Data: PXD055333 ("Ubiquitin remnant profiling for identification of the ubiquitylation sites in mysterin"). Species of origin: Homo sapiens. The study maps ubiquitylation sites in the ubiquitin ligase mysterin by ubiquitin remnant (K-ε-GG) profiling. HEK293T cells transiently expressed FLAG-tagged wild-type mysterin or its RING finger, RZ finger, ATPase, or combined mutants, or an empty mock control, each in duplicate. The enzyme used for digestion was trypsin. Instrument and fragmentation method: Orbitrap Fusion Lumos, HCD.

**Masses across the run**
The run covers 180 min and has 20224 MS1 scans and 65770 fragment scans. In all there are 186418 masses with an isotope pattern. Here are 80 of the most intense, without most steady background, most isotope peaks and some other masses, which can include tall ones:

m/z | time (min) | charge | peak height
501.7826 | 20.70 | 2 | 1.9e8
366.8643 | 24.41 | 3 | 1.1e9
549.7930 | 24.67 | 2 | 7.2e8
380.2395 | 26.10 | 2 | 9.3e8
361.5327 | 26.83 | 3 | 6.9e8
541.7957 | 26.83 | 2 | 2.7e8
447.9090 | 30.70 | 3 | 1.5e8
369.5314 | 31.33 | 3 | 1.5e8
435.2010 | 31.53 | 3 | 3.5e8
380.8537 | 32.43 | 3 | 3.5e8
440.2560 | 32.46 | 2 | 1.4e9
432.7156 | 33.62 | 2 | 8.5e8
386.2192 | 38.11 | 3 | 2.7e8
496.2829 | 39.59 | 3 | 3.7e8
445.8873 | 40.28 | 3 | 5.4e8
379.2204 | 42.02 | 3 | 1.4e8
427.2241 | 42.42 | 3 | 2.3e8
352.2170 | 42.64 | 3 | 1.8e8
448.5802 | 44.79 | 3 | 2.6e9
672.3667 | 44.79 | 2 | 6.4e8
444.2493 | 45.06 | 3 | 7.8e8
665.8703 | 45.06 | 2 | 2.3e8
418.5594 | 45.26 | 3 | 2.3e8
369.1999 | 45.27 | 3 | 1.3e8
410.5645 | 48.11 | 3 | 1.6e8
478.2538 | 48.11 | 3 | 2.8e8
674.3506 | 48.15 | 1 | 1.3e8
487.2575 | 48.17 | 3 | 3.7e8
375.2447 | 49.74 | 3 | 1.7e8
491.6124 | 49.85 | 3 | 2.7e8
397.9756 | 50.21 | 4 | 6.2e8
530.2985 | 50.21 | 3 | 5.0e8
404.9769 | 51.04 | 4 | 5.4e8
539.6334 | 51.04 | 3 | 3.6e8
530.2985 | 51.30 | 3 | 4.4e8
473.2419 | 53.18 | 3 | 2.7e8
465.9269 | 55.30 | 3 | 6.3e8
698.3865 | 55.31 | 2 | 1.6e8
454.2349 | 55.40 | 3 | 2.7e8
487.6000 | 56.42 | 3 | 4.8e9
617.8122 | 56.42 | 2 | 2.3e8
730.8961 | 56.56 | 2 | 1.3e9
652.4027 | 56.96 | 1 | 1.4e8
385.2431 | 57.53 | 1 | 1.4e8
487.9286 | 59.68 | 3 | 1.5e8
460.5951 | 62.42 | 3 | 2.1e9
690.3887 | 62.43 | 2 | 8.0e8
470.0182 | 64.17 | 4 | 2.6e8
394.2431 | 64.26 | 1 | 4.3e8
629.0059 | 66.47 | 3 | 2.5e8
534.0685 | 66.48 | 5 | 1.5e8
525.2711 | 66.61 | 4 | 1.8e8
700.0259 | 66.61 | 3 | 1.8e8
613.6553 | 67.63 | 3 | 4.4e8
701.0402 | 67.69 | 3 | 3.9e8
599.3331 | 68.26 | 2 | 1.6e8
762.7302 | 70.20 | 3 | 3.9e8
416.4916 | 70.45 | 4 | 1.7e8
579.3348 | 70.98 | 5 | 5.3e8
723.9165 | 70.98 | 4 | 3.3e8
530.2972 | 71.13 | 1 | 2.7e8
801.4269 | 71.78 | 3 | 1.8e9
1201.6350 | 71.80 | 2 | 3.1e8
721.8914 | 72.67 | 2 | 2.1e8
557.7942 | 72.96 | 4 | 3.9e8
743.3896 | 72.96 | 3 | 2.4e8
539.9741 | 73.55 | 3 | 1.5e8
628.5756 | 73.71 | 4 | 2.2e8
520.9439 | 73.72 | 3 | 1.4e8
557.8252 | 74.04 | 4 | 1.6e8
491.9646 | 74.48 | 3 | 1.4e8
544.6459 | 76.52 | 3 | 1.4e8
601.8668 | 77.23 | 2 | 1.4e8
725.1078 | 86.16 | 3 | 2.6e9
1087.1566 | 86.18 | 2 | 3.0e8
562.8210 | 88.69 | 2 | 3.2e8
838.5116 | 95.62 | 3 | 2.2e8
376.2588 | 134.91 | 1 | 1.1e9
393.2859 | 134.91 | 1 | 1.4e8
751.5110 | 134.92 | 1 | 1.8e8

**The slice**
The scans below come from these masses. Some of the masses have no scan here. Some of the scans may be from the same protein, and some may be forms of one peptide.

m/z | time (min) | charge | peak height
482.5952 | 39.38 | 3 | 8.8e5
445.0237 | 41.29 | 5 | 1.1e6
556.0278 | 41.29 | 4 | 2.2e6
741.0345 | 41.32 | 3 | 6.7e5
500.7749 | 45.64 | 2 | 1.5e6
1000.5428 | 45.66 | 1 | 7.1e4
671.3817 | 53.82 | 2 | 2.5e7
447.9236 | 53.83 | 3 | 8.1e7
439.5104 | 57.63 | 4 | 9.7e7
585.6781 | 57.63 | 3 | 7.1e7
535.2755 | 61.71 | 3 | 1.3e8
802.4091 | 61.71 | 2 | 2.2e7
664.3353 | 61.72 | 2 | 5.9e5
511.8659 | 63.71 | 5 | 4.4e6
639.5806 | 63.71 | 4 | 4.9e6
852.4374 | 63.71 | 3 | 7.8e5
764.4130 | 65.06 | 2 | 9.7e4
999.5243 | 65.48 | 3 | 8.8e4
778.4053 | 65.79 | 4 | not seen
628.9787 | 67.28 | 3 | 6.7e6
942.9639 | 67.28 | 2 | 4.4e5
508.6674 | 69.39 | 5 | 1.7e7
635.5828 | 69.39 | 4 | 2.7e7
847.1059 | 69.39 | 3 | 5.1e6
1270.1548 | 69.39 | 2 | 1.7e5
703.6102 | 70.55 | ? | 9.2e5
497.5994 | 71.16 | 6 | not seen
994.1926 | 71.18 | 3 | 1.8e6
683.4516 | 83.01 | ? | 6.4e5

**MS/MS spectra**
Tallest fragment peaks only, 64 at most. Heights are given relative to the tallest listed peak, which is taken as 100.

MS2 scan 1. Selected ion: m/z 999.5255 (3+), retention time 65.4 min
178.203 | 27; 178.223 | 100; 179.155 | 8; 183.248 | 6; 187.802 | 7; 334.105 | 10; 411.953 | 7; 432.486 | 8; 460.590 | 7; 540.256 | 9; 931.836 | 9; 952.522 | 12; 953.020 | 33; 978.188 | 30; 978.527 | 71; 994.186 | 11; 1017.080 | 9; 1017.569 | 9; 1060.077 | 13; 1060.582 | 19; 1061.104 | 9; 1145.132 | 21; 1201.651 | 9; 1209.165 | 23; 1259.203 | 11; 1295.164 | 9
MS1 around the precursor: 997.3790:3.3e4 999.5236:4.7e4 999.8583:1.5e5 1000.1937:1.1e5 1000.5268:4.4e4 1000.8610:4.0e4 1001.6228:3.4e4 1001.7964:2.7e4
Call: GM[Oxidation]EFVQGLSKPGRPHQWVFPK[GG]DVVK - very low / GM[Oxidation]EFVQGLSK[GG]PGRPHQWVFPKDVVK - very low / GM[Oxidation]EFVQGLSKPGRPHQWVFPKDVVK[GG] - very low
Protein: E3 ubiquitin-protein ligase RNF213 (RNF213, Q63HN8), if the peptide is right
Marked peaks (best match): [(952.522, "y(15)++"), (1060.077, "y(17)++"), (1145.132, "y(19)++"), (1209.165, "y(20)++"), (334.105, "b(3)"), (978.188, "prec-CH4SO+++"), (978.527, "prec-CH4SO+++ iso1"), (1060.582, "y(17)++ iso1")]

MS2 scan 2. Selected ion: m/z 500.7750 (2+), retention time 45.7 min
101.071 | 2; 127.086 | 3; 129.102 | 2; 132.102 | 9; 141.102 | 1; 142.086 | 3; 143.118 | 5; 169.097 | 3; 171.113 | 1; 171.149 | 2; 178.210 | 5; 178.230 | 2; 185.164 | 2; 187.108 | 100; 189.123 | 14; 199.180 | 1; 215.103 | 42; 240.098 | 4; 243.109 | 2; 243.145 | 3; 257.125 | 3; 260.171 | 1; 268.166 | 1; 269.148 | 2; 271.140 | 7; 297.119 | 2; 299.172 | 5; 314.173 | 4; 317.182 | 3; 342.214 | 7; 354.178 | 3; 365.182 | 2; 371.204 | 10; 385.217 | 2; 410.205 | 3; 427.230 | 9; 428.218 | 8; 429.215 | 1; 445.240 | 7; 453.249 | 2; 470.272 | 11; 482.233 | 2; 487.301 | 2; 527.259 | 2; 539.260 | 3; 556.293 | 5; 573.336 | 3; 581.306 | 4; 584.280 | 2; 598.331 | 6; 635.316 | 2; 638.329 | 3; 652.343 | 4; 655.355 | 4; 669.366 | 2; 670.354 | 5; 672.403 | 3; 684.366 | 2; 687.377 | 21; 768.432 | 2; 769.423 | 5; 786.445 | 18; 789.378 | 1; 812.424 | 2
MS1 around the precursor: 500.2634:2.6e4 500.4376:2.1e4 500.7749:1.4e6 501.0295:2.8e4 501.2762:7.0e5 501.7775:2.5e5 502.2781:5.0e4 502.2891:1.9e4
Call: DVVK[GG]QQGL - high
Protein: E3 ubiquitin-protein ligase RNF213 (RNF213, Q63HN8)
Marked peaks: [(132.102, "y(1)"), (189.123, "y(2)"), (317.182, "y(3)"), (445.240, "y(4)"), (687.377, "y(5)"), (786.445, "y(6)"), (215.103, "b(2)"), (314.173, "b(3)"), (684.366, "b(5)"), (812.424, "b(6)"), (171.113, "y(2)-H2O"), (299.172, "y(3)-H2O"), (427.230, "y(4)-H2O"), (428.218, "y(4)-NH3"), (670.354, "y(5)-NH3"), (769.423, "y(6)-NH3"), (385.217, "y(6)-NH3++"), (187.108, "a(2)"), (257.125, "int. QQ"), (342.214, "int. VK[GG]"), (371.204, "int. K[GG]Q"), (470.272, "int. VK[GG]Q"), (598.331, "int. VK[GG]QQ"), (101.071, "imm(Q)")]

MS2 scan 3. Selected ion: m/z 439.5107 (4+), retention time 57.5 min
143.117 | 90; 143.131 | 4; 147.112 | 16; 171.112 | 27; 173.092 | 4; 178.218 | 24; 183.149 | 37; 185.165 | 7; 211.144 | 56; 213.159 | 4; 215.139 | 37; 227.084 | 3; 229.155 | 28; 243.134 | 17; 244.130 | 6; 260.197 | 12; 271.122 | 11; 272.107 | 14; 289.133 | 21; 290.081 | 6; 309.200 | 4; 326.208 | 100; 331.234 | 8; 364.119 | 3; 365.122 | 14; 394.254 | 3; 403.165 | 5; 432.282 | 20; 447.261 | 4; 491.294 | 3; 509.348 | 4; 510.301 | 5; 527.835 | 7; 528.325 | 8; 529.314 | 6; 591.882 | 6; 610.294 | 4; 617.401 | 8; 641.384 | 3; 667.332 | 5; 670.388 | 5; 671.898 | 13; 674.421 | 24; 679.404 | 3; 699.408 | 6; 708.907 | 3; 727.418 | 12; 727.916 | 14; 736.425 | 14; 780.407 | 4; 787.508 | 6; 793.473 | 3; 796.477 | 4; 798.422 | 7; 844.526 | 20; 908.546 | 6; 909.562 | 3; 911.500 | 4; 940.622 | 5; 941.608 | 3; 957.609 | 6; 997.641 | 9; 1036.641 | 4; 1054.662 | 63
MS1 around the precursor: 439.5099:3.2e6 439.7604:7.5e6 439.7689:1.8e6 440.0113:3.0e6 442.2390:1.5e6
Call: AVLEC[Carbamidomethyl]KPLGIK[GG]TALK - high
Protein: E3 ubiquitin-protein ligase RNF213 (RNF213, Q63HN8)
Marked peaks: [(147.112, "y(1)"), (260.197, "y(2)"), (331.234, "y(3)"), (432.282, "y(4)"), (674.421, "y(5)"), (787.508, "y(6)"), (394.254, "y(6)++"), (844.526, "y(7)"), (957.609, "y(8)"), (1054.662, "y(9)"), (527.835, "y(9)++"), (591.882, "y(10)++"), (671.898, "y(11)++"), (736.425, "y(12)++"), (171.112, "b(2)"), (798.422, "b(7)"), (911.500, "b(8)"), (727.418, "y(12)-H2O++"), (780.407, "b(7)-H2O"), (143.117, "a(2)"), (173.092, "int. TA"), (183.149, "int. PL-CO"), (185.165, "int. VL-CO"), (211.144, "int. PL"), (213.159, "int. VL"), (215.139, "int. LE-CO"), (243.134, "int. LE"), (289.133, "int. C[Carbamidomethyl]K"), (290.081, "int. EC[Carbamidomethyl]"), (403.165, "int. LEC[Carbamidomethyl]"), (727.916, "y(12)-H2O++ iso1")]

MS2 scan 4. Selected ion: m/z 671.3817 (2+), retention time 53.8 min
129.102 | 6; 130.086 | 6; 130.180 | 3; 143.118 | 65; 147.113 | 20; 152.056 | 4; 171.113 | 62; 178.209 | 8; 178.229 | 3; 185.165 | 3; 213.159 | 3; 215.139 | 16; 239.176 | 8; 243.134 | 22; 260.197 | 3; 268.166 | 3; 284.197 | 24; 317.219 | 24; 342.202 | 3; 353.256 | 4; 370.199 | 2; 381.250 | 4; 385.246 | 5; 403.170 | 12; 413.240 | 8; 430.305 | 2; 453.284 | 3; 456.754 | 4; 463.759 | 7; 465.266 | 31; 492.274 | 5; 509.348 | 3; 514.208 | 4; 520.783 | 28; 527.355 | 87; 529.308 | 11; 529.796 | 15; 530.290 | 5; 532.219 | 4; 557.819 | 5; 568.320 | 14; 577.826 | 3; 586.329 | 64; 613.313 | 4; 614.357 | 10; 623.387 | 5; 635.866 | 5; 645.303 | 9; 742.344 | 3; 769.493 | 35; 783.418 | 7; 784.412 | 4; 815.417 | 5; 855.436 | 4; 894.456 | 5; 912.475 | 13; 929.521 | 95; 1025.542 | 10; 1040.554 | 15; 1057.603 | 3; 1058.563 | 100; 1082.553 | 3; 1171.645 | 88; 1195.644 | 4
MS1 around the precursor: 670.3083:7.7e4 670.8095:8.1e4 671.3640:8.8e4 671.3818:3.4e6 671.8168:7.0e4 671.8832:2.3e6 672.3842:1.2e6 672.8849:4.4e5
Relative to scan 3, this peptide measures about 413.26 Da lighter. Recurring here: scan 3's b(2), y(1) and y(2). Shifted by that mass, divided by the ion's charge: that scan's y(10)++ to 385.246 (y(6)++ here), y(11)++ to 465.266 (y(7)++ here), y(12)++ to 529.796 (y(8)++ here).
Call: AVLEC[Carbamidomethyl]K[GG]PLGIK - high
Protein: E3 ubiquitin-protein ligase RNF213 (RNF213, Q63HN8)
Marked peaks: [(147.113, "y(1)"), (260.197, "y(2)"), (317.219, "y(3)"), (430.305, "y(4)"), (527.355, "y(5)"), (769.493, "y(6)"), (385.246, "y(6)++"), (929.521, "y(7)"), (465.266, "y(7)++"), (1058.563, "y(8)"), (529.796, "y(8)++"), (1171.645, "y(9)"), (586.329, "y(9)++"), (635.866, "y(10)++"), (171.113, "b(2)"), (284.197, "b(3)"), (413.240, "b(4)"), (815.417, "b(6)"), (912.475, "b(7)"), (1025.542, "b(8)"), (1082.553, "b(9)"), (1195.644, "b(10)"), (129.102, "y(1)-H2O"), (130.086, "y(1)-NH3"), (456.754, "y(7)-NH3++"), (1040.554, "y(8)-H2O"), (520.783, "y(8)-H2O++"), (577.826, "y(9)-NH3++"), (894.456, "b(7)-H2O"), (143.118, "a(2)"), (185.165, "int. VL-CO"), (213.159, "int. VL"), (215.139, "int. LE-CO"), (243.134, "int. LE"), (268.166, "int. PLG"), (342.202, "int. VLE"), (381.250, "int. PLGI"), (453.284, "int. K[GG]PL"), (514.208, "int. EC[Carbamidomethyl]K[GG]-H2O"), (532.219, "int. EC[Carbamidomethyl]K[GG]"), (613.313, "int. C[Carbamidomethyl]K[GG]PL"), (645.303, "int. LEC[Carbamidomethyl]K[GG]")]

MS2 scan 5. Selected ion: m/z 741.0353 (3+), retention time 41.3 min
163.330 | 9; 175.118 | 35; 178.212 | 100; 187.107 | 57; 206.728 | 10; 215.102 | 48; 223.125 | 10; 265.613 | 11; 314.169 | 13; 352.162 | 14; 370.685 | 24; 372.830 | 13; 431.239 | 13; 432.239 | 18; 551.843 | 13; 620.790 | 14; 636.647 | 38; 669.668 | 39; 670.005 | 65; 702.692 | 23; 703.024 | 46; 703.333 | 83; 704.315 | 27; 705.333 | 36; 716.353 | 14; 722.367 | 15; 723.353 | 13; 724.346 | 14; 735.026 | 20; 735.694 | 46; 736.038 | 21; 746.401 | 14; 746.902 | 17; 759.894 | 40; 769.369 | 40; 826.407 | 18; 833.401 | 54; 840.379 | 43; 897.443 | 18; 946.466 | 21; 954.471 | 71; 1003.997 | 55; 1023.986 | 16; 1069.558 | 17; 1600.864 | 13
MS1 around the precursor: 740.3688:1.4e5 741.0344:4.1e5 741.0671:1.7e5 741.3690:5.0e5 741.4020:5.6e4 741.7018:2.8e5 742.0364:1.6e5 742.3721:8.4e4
Call: DVVK[GG]QQGLRQDHPGQMDR - fairly high
Protein: E3 ubiquitin-protein ligase RNF213 (RNF213, Q63HN8)
Marked peaks: [(175.118, "y(1)"), (703.333, "y(6)"), (352.162, "y(6)++"), (840.379, "y(7)"), (705.333, "y(12)++"), (769.369, "y(13)++"), (833.401, "y(14)++"), (954.471, "y(15)++"), (636.647, "y(15)+++"), (1003.997, "y(16)++"), (669.668, "y(16)+++"), (702.692, "y(17)+++"), (215.102, "b(2)"), (314.169, "b(3)"), (759.894, "b(12)++"), (1023.986, "b(17)++"), (187.107, "a(2)"), (735.026, "prec-H2O+++"), (670.005, "y(16)+++ iso1"), (703.024, "y(17)+++ iso1")]

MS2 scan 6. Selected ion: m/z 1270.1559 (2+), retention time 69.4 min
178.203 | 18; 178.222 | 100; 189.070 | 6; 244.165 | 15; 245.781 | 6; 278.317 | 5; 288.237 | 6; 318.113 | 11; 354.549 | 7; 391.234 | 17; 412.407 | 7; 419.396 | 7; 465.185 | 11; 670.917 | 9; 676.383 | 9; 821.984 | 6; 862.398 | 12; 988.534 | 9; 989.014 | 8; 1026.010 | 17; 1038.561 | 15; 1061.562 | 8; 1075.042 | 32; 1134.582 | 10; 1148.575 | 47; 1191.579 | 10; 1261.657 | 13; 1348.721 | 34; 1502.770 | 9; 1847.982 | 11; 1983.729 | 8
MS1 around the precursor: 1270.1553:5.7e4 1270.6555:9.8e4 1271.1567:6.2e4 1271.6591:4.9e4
Call: GMEFVQGLSK[GG]PGRPHQWVFPK - high
Protein: E3 ubiquitin-protein ligase RNF213 (RNF213, Q63HN8)
Marked peaks: [(244.165, "y(2)"), (391.234, "y(3)"), (676.383, "y(5)"), (1038.561, "y(8)"), (1348.721, "y(11)"), (1847.982, "y(15)"), (988.534, "y(16)++"), (189.070, "b(2)"), (318.113, "b(3)"), (465.185, "b(4)"), (862.398, "b(8)"), (1191.579, "b(10)"), (1075.042, "b(18)++"), (1148.575, "b(19)++"), (1261.657, "prec-NH3++")]

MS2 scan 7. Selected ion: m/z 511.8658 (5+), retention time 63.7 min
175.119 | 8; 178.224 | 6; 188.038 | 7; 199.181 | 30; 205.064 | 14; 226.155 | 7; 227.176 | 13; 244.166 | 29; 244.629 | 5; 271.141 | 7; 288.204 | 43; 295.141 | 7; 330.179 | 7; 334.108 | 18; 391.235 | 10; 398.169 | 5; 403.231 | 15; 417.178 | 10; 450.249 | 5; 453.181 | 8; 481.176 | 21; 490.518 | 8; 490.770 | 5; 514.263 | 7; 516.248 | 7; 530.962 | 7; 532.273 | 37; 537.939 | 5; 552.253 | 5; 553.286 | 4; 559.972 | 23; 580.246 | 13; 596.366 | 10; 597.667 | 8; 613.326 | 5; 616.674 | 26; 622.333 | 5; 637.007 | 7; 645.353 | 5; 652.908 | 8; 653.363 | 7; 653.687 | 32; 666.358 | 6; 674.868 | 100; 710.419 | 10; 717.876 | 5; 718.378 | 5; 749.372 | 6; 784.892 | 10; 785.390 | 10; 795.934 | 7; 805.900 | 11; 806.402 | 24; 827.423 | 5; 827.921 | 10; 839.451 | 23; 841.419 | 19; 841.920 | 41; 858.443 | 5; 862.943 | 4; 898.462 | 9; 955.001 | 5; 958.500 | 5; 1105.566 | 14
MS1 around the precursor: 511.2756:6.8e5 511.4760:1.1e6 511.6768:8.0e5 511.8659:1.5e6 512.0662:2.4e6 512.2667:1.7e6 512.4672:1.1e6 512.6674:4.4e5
Compared with scan 6, the neutral mass is about 16.00 Da heavier. Recurring here: scan 6's y(2) and y(3). Moved by the same mass: scan 6's b(2) to 205.064, b(3) to 334.108, b(4) to 481.176.
Call: GM[Oxidation]EFVQGLSK[GG]PGRPHQWVFPK - high
Protein: E3 ubiquitin-protein ligase RNF213 (RNF213, Q63HN8)
Marked peaks: [(244.166, "y(2)"), (391.235, "y(3)"), (674.868, "y(11)++"), (450.249, "y(11)+++"), (795.934, "y(12)++"), (530.962, "y(12)+++"), (839.451, "y(13)++"), (559.972, "y(13)+++"), (597.667, "y(14)+++"), (616.674, "y(15)+++"), (205.064, "b(2)"), (334.108, "b(3)"), (481.176, "b(4)"), (580.246, "b(5)"), (226.155, "y(2)-H2O"), (330.179, "y(5)-NH3++"), (666.358, "y(11)-NH3++"), (417.178, "b(4)-CH4SO"), (516.248, "b(5)-CH4SO"), (453.181, "a(4)"), (552.253, "a(5)")]

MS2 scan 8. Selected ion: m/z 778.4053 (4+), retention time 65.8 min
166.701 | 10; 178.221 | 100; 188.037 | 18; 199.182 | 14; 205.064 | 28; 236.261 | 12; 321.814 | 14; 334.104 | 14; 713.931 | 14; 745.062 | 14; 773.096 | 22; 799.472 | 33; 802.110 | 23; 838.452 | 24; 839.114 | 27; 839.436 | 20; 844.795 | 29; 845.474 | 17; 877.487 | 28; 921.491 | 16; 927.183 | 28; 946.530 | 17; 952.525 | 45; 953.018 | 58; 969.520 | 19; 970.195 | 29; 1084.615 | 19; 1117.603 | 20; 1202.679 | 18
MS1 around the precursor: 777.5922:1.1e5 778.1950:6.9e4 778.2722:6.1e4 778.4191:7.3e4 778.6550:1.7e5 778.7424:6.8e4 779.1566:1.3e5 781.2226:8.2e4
Call: GM[Oxidation]EFVQGLSK[GG]PGRPHQWVFPK[GG]DVVK - very low / GM[Oxidation]EFVQGLSK[GG]PGRPHQWVFPKDVVK[GG] - very low
Protein: E3 ubiquitin-protein ligase RNF213 (RNF213, Q63HN8), if the peptide is right
Marked peaks (best match): [(799.472, "y(6)"), (946.530, "y(7)"), (952.525, "y(15)++"), (745.062, "y(17)+++"), (877.487, "y(21)+++"), (969.520, "y(23)+++"), (205.064, "b(2)"), (334.104, "b(3)"), (953.018, "y(15)++ iso1")]

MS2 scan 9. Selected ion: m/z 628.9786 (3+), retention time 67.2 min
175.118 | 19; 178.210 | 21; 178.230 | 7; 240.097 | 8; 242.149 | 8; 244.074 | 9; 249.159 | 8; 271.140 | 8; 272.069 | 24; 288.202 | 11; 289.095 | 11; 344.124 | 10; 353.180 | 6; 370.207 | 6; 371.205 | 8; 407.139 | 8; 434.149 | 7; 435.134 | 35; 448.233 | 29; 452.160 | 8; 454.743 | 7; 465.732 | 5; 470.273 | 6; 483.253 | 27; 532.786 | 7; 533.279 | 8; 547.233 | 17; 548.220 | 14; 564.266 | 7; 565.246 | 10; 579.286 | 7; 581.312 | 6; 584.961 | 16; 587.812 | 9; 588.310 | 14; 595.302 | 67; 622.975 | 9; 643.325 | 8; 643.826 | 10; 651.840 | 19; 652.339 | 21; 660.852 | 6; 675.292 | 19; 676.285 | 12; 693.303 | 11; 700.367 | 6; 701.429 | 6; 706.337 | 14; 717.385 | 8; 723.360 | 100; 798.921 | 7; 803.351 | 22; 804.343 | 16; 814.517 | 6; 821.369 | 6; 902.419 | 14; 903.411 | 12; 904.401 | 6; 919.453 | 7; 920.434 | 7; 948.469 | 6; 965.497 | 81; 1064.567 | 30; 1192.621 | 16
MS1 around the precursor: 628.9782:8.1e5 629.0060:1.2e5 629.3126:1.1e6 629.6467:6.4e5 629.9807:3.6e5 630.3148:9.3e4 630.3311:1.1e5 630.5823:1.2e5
Call: QC[Carbamidomethyl]YLQQVK[GG]QFC[Carbamidomethyl]IR - high
Protein: E3 ubiquitin-protein ligase RNF213 (RNF213, Q63HN8)
Marked peaks: [(175.118, "y(1)"), (288.202, "y(2)"), (448.233, "y(3)"), (595.302, "y(4)"), (723.360, "y(5)"), (965.497, "y(6)"), (483.253, "y(6)++"), (1064.567, "y(7)"), (532.786, "y(7)++"), (1192.621, "y(8)"), (660.852, "y(9)++"), (717.385, "y(10)++"), (798.921, "y(11)++"), (289.095, "b(2)"), (452.160, "b(3)"), (565.246, "b(4)"), (693.303, "b(5)"), (821.369, "b(6)"), (920.434, "b(7)"), (706.337, "y(5)-NH3"), (948.469, "y(6)-NH3"), (588.310, "y(8)-NH3++"), (652.339, "y(9)-NH3++"), (272.069, "b(2)-NH3"), (434.149, "b(3)-H2O"), (435.134, "b(3)-NH3"), (547.233, "b(4)-H2O"), (548.220, "b(4)-NH3"), (675.292, "b(5)-H2O"), (676.285, "b(5)-NH3"), (803.351, "b(6)-H2O"), (804.343, "b(6)-NH3"), (902.419, "b(7)-H2O"), (903.411, "b(7)-NH3"), (622.975, "prec-H2O+++"), (242.149, "int. LQ"), (370.207, "int. LQQ"), (371.205, "int. K[GG]Q"), (470.273, "int. QVK[GG]")]

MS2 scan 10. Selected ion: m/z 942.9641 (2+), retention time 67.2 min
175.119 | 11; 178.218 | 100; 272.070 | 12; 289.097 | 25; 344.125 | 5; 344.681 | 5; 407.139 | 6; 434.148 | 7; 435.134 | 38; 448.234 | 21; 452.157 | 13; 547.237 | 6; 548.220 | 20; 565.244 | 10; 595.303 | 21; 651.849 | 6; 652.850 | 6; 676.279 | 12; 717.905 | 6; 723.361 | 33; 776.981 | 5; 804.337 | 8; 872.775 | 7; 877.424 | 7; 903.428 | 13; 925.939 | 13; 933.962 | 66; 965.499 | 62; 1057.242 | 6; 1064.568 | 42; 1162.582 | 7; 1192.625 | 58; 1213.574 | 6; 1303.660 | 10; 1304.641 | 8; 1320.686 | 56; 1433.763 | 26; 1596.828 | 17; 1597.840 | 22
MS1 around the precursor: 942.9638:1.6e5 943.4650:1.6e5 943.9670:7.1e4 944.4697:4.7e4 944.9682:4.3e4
The same neutral mass as scan 9, in a different charge state and at about the same time. The peaks in common include that scan's b(4), y(1), y(3), y(4), y(5), y(6), y(7) and y(8).
Call: QC[Carbamidomethyl]YLQQVK[GG]QFC[Carbamidomethyl]IR - high
Protein: E3 ubiquitin-protein ligase RNF213 (RNF213, Q63HN8)
Marked peaks: [(175.119, "y(1)"), (448.234, "y(3)"), (595.303, "y(4)"), (723.361, "y(5)"), (965.499, "y(6)"), (1064.568, "y(7)"), (1192.625, "y(8)"), (1320.686, "y(9)"), (1433.763, "y(10)"), (1596.828, "y(11)"), (289.097, "b(2)"), (452.157, "b(3)"), (565.244, "b(4)"), (1303.660, "y(9)-NH3"), (272.070, "b(2)-NH3"), (434.148, "b(3)-H2O"), (435.134, "b(3)-NH3"), (547.237, "b(4)-H2O"), (548.220, "b(4)-NH3"), (676.279, "b(5)-NH3"), (804.337, "b(6)-NH3"), (933.962, "prec-H2O++"), (1597.840, "y(11) iso1")]

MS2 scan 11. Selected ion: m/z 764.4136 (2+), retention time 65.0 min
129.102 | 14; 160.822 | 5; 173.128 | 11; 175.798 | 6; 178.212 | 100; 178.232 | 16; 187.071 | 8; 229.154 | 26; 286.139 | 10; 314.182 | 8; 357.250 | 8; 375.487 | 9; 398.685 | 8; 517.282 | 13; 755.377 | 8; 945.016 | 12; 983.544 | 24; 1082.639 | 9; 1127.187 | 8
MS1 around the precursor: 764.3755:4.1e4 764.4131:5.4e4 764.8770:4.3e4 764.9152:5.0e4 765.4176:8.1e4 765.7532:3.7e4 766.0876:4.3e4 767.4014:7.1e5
Call: DAVAK[GG]AVLEC[Carbamidomethyl]KPL - fairly high
Protein: E3 ubiquitin-protein ligase RNF213 (RNF213, Q63HN8)
Marked peaks: [(229.154, "y(2)"), (357.250, "y(3)"), (517.282, "y(4)"), (187.071, "b(2)"), (286.139, "b(3)")]

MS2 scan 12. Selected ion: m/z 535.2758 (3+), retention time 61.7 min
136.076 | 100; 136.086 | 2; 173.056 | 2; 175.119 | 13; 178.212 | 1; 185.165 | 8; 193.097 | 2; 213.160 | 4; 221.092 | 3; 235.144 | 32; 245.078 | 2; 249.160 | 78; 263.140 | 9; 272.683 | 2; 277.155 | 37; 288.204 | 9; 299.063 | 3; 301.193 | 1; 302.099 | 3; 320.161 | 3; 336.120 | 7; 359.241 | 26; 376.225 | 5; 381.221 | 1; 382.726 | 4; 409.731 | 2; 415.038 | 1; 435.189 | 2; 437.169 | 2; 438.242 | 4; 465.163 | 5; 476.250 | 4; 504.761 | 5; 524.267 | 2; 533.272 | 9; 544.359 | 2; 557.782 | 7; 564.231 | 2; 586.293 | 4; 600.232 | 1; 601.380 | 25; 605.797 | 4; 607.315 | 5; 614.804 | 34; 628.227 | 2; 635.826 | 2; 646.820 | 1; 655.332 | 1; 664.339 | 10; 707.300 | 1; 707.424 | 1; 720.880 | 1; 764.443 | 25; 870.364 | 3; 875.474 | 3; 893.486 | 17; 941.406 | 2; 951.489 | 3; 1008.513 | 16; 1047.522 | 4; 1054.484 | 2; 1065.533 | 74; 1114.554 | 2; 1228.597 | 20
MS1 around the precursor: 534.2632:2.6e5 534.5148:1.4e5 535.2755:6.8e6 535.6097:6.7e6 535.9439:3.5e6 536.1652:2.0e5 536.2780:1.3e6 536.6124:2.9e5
Call: YLVYGDEYK[GG]ALR - high
Protein: E3 ubiquitin-protein ligase RNF213 (RNF213, Q63HN8)
Marked peaks: [(175.119, "y(1)"), (288.204, "y(2)"), (359.241, "y(3)"), (601.380, "y(4)"), (301.193, "y(4)++"), (764.443, "y(5)"), (382.726, "y(5)++"), (893.486, "y(6)"), (1008.513, "y(7)"), (504.761, "y(7)++"), (1065.533, "y(8)"), (533.272, "y(8)++"), (1228.597, "y(9)"), (614.804, "y(9)++"), (664.339, "y(10)++"), (720.880, "y(11)++"), (277.155, "b(2)"), (376.225, "b(3)"), (875.474, "y(6)-H2O"), (438.242, "y(6)-H2O++"), (1047.522, "y(8)-H2O"), (524.267, "y(8)-H2O++"), (605.797, "y(9)-H2O++"), (655.332, "y(10)-H2O++"), (249.160, "a(2)"), (173.056, "int. GD"), (185.165, "int. LV-CO"), (193.097, "int. YG-CO"), (213.160, "int. LV"), (221.092, "int. YG"), (235.144, "int. VY-CO"), (245.078, "int. DE"), (263.140, "int. VY"), (302.099, "int. GDE"), (320.161, "int. VYG"), (336.120, "int. YGD"), (435.189, "int. VYGD"), (465.163, "int. YGDE"), (136.076, "imm(Y)")]

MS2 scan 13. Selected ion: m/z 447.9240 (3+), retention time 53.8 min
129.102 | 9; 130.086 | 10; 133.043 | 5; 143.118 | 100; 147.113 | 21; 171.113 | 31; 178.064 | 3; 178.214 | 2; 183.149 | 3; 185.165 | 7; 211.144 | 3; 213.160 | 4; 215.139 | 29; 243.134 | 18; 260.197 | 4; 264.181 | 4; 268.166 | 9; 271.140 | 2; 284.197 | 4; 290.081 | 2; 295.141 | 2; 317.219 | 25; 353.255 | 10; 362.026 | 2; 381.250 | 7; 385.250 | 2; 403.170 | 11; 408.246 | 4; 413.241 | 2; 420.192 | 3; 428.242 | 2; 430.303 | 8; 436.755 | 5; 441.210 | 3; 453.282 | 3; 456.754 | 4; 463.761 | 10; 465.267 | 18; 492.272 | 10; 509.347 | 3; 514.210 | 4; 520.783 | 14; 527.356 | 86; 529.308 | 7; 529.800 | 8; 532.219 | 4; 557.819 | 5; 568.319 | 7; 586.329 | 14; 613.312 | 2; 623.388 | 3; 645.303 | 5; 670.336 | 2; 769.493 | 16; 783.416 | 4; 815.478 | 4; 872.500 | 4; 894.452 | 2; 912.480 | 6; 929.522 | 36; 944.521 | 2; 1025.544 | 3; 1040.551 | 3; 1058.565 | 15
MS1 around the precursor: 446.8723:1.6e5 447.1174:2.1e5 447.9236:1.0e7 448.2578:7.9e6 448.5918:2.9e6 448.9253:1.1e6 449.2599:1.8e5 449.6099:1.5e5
Same neutral mass as scan 4, in a different charge state and at about the same time. The peaks in common include that scan's y(4), y(5), y(6), y(6)++, y(7), y(7)++, y(8) and y(9)++.
Call: AVLEC[Carbamidomethyl]K[GG]PLGIK - high
Protein: E3 ubiquitin-protein ligase RNF213 (RNF213, Q63HN8)
Marked peaks: [(147.113, "y(1)"), (260.197, "y(2)"), (317.219, "y(3)"), (430.303, "y(4)"), (527.356, "y(5)"), (264.181, "y(5)++"), (769.493, "y(6)"), (385.250, "y(6)++"), (929.522, "y(7)"), (465.267, "y(7)++"), (1058.565, "y(8)"), (586.329, "y(9)++"), (171.113, "b(2)"), (284.197, "b(3)"), (413.241, "b(4)"), (1025.544, "b(8)"), (129.102, "y(1)-H2O"), (130.086, "y(1)-NH3"), (456.754, "y(7)-NH3++"), (1040.551, "y(8)-H2O"), (520.783, "y(8)-H2O++"), (894.452, "b(7)-H2O"), (143.118, "a(2)"), (183.149, "int. PL-CO"), (185.165, "int. VL-CO"), (211.144, "int. PL"), (213.160, "int. VL"), (215.139, "int. LE-CO"), (243.134, "int. LE"), (268.166, "int. PLG"), (290.081, "int. EC[Carbamidomethyl]"), (381.250, "int. PLGI"), (453.282, "int. K[GG]PL"), (514.210, "int. EC[Carbamidomethyl]K[GG]-H2O"), (532.219, "int. EC[Carbamidomethyl]K[GG]"), (613.312, "int. C[Carbamidomethyl]K[GG]PL"), (645.303, "int. LEC[Carbamidomethyl]K[GG]"), (133.043, "imm(C(cam))")]

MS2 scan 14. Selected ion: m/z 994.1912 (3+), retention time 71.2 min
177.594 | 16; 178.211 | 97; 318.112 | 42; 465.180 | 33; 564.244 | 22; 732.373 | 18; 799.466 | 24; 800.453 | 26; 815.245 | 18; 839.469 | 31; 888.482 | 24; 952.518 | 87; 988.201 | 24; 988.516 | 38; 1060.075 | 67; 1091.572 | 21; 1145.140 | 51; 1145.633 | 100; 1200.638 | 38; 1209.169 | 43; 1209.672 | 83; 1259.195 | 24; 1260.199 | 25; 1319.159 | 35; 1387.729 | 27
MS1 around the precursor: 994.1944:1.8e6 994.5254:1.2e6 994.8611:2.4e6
Call: GMEFVQGLSKPGRPHQWVFPK[GG]DVVK - low / GMEFVQGLSKPGRPHQWVFPKDVVK[GG] - low
Protein: E3 ubiquitin-protein ligase RNF213 (RNF213, Q63HN8)
Marked peaks (best match): [(799.466, "y(6)"), (952.518, "y(15)++"), (1060.075, "y(17)++"), (1145.140, "y(19)++"), (1209.169, "y(20)++"), (318.112, "b(3)"), (465.180, "b(4)"), (564.244, "b(5)"), (1387.729, "b(13)"), (1091.572, "b(19)++"), (1200.638, "y(20)-NH3++"), (988.201, "prec-H2O+++"), (988.516, "prec-NH3+++"), (1145.633, "y(19)++ iso1"), (1209.672, "y(20)++ iso1")]

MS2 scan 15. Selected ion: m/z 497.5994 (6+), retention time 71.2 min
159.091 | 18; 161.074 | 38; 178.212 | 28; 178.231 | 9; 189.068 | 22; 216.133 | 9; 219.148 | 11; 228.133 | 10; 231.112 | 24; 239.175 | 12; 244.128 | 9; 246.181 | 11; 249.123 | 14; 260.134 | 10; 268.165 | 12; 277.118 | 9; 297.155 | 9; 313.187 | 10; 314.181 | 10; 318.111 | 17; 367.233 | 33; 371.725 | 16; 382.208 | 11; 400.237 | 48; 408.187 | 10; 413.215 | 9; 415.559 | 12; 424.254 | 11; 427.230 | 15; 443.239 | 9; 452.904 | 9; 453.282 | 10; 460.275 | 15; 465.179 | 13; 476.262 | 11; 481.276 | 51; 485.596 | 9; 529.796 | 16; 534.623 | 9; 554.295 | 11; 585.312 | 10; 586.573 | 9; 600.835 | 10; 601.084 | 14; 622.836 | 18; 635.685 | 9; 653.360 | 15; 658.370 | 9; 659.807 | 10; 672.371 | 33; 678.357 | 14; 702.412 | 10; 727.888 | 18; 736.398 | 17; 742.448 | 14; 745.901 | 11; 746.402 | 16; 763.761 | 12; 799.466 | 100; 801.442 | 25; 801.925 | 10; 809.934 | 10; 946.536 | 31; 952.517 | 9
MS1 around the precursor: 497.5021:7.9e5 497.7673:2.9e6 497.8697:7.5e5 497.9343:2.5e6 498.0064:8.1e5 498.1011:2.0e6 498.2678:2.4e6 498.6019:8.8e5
Relative to scan 6, this peptide measures about 441.26 Da heavier. Shared peaks include scan 6's b(2), b(3) and b(4).
Call: GMEFVQGLSKPGRPHQWVFPK[GG]DVVK - fairly high
Protein: E3 ubiquitin-protein ligase RNF213 (RNF213, Q63HN8)
Marked peaks: [(246.181, "y(2)"), (460.275, "y(4)"), (702.412, "y(5)"), (799.466, "y(6)"), (400.237, "y(6)++"), (946.536, "y(7)"), (952.517, "y(15)++"), (763.761, "y(19)+++"), (189.068, "b(2)"), (318.111, "b(3)"), (465.179, "b(4)"), (161.074, "a(2)"), (313.187, "int. SKP"), (554.295, "int. PK[GG]DV"), (653.360, "int. PK[GG]DVV"), (159.091, "imm(W)")]

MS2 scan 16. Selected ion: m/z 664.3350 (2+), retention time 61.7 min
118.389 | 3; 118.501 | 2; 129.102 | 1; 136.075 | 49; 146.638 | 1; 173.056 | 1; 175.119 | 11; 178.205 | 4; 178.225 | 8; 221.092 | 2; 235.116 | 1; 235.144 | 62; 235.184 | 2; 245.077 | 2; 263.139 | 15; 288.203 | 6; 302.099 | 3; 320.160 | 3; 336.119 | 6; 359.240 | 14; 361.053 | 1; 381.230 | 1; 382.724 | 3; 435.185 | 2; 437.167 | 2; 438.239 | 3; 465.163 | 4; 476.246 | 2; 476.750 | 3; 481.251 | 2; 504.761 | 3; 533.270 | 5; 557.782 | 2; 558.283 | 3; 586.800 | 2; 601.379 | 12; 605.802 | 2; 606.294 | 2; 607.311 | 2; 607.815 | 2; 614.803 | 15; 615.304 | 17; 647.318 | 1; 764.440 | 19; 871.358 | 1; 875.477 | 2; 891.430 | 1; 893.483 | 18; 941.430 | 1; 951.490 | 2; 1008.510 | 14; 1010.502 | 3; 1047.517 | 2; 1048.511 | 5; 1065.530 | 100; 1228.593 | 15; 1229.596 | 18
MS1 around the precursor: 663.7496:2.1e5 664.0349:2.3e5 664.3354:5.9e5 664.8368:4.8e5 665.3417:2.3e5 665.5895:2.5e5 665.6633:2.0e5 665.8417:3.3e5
Relative to scan 12, the neutral mass is about 276.15 Da lighter. The two peak together, so the shorter may have broken off the longer in the ion source. Recurring here: that scan's y(5)++, y(6), y(7), y(7)++, y(8), y(8)++, y(9) and y(9)++.
Call: VYGDEYK[GG]ALR - high
Protein: E3 ubiquitin-protein ligase RNF213 (RNF213, Q63HN8)
Marked peaks: [(175.119, "y(1)"), (288.203, "y(2)"), (359.240, "y(3)"), (601.379, "y(4)"), (764.440, "y(5)"), (382.724, "y(5)++"), (893.483, "y(6)"), (1008.510, "y(7)"), (504.761, "y(7)++"), (1065.530, "y(8)"), (533.270, "y(8)++"), (1228.593, "y(9)"), (614.803, "y(9)++"), (263.139, "b(2)"), (320.160, "b(3)"), (435.185, "b(4)"), (875.477, "y(6)-H2O"), (438.239, "y(6)-H2O++"), (1047.517, "y(8)-H2O"), (1048.511, "y(8)-NH3"), (605.802, "y(9)-H2O++"), (606.294, "y(9)-NH3++"), (235.144, "a(2)"), (173.056, "int. GD"), (221.092, "int. YG"), (245.077, "int. DE"), (302.099, "int. GDE"), (336.119, "int. YGD"), (465.163, "int. YGDE"), (136.075, "imm(Y)"), (615.304, "y(9)++ iso1"), (1229.596, "y(9) iso1")]

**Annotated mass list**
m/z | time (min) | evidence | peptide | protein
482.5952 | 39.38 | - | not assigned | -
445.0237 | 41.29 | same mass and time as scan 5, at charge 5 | DVVK[GG]QQGLRQDHPGQMDR | RNF213
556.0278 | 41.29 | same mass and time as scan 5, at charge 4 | DVVK[GG]QQGLRQDHPGQMDR | RNF213
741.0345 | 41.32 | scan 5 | DVVK[GG]QQGLRQDHPGQMDR | RNF213
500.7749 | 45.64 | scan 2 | DVVK[GG]QQGL | RNF213
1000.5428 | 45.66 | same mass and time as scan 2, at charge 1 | DVVK[GG]QQGL | RNF213
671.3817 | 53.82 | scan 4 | AVLEC[Carbamidomethyl]K[GG]PLGIK | RNF213
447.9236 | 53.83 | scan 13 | AVLEC[Carbamidomethyl]K[GG]PLGIK | RNF213
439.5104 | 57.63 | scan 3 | AVLEC[Carbamidomethyl]KPLGIK[GG]TALK | RNF213
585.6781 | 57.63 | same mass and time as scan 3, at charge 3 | AVLEC[Carbamidomethyl]KPLGIK[GG]TALK | RNF213
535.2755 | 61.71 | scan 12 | YLVYGDEYK[GG]ALR | RNF213
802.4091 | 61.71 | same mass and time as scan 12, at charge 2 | YLVYGDEYK[GG]ALR | RNF213
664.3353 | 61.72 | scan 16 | VYGDEYK[GG]ALR | RNF213
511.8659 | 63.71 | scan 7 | GM[Oxidation]EFVQGLSK[GG]PGRPHQWVFPK | RNF213
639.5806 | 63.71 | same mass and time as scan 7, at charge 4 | GM[Oxidation]EFVQGLSK[GG]PGRPHQWVFPK | RNF213
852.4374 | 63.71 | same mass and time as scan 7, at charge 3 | GM[Oxidation]EFVQGLSK[GG]PGRPHQWVFPK | RNF213
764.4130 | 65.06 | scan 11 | DAVAK[GG]AVLEC[Carbamidomethyl]KPL | RNF213
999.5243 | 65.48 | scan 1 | GM[Oxidation]EFVQGLSKPGRPHQWVFPK[GG]DVVK (only a guess) | RNF213, if the peptide is right
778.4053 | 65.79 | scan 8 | GM[Oxidation]EFVQGLSK[GG]PGRPHQWVFPK[GG]DVVK (only a guess) | RNF213, if the peptide is right
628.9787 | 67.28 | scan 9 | QC[Carbamidomethyl]YLQQVK[GG]QFC[Carbamidomethyl]IR | RNF213
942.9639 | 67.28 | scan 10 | QC[Carbamidomethyl]YLQQVK[GG]QFC[Carbamidomethyl]IR | RNF213
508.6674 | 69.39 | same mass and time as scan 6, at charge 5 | GMEFVQGLSK[GG]PGRPHQWVFPK | RNF213
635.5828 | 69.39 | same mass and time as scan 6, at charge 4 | GMEFVQGLSK[GG]PGRPHQWVFPK | RNF213
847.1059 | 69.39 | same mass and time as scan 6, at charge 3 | GMEFVQGLSK[GG]PGRPHQWVFPK | RNF213
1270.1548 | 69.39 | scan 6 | GMEFVQGLSK[GG]PGRPHQWVFPK | RNF213
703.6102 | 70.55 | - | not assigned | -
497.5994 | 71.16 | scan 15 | GMEFVQGLSKPGRPHQWVFPK[GG]DVVK | RNF213
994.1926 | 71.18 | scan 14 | GMEFVQGLSKPGRPHQWVFPK[GG]DVVK (site uncertain) | RNF213
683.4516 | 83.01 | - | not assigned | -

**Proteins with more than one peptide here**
- Scans 2, 3, 4, 5, 6, 7, 9, 10, 11, 12, 13, 14, 15 and 16: 10 peptides of E3 ubiquitin-protein ligase RNF213 (RNF213, Q63HN8). These scans cover residues 4257-4269 and 4288-4358 of its 5207 residues. Scans 1 and 8 may belong here too.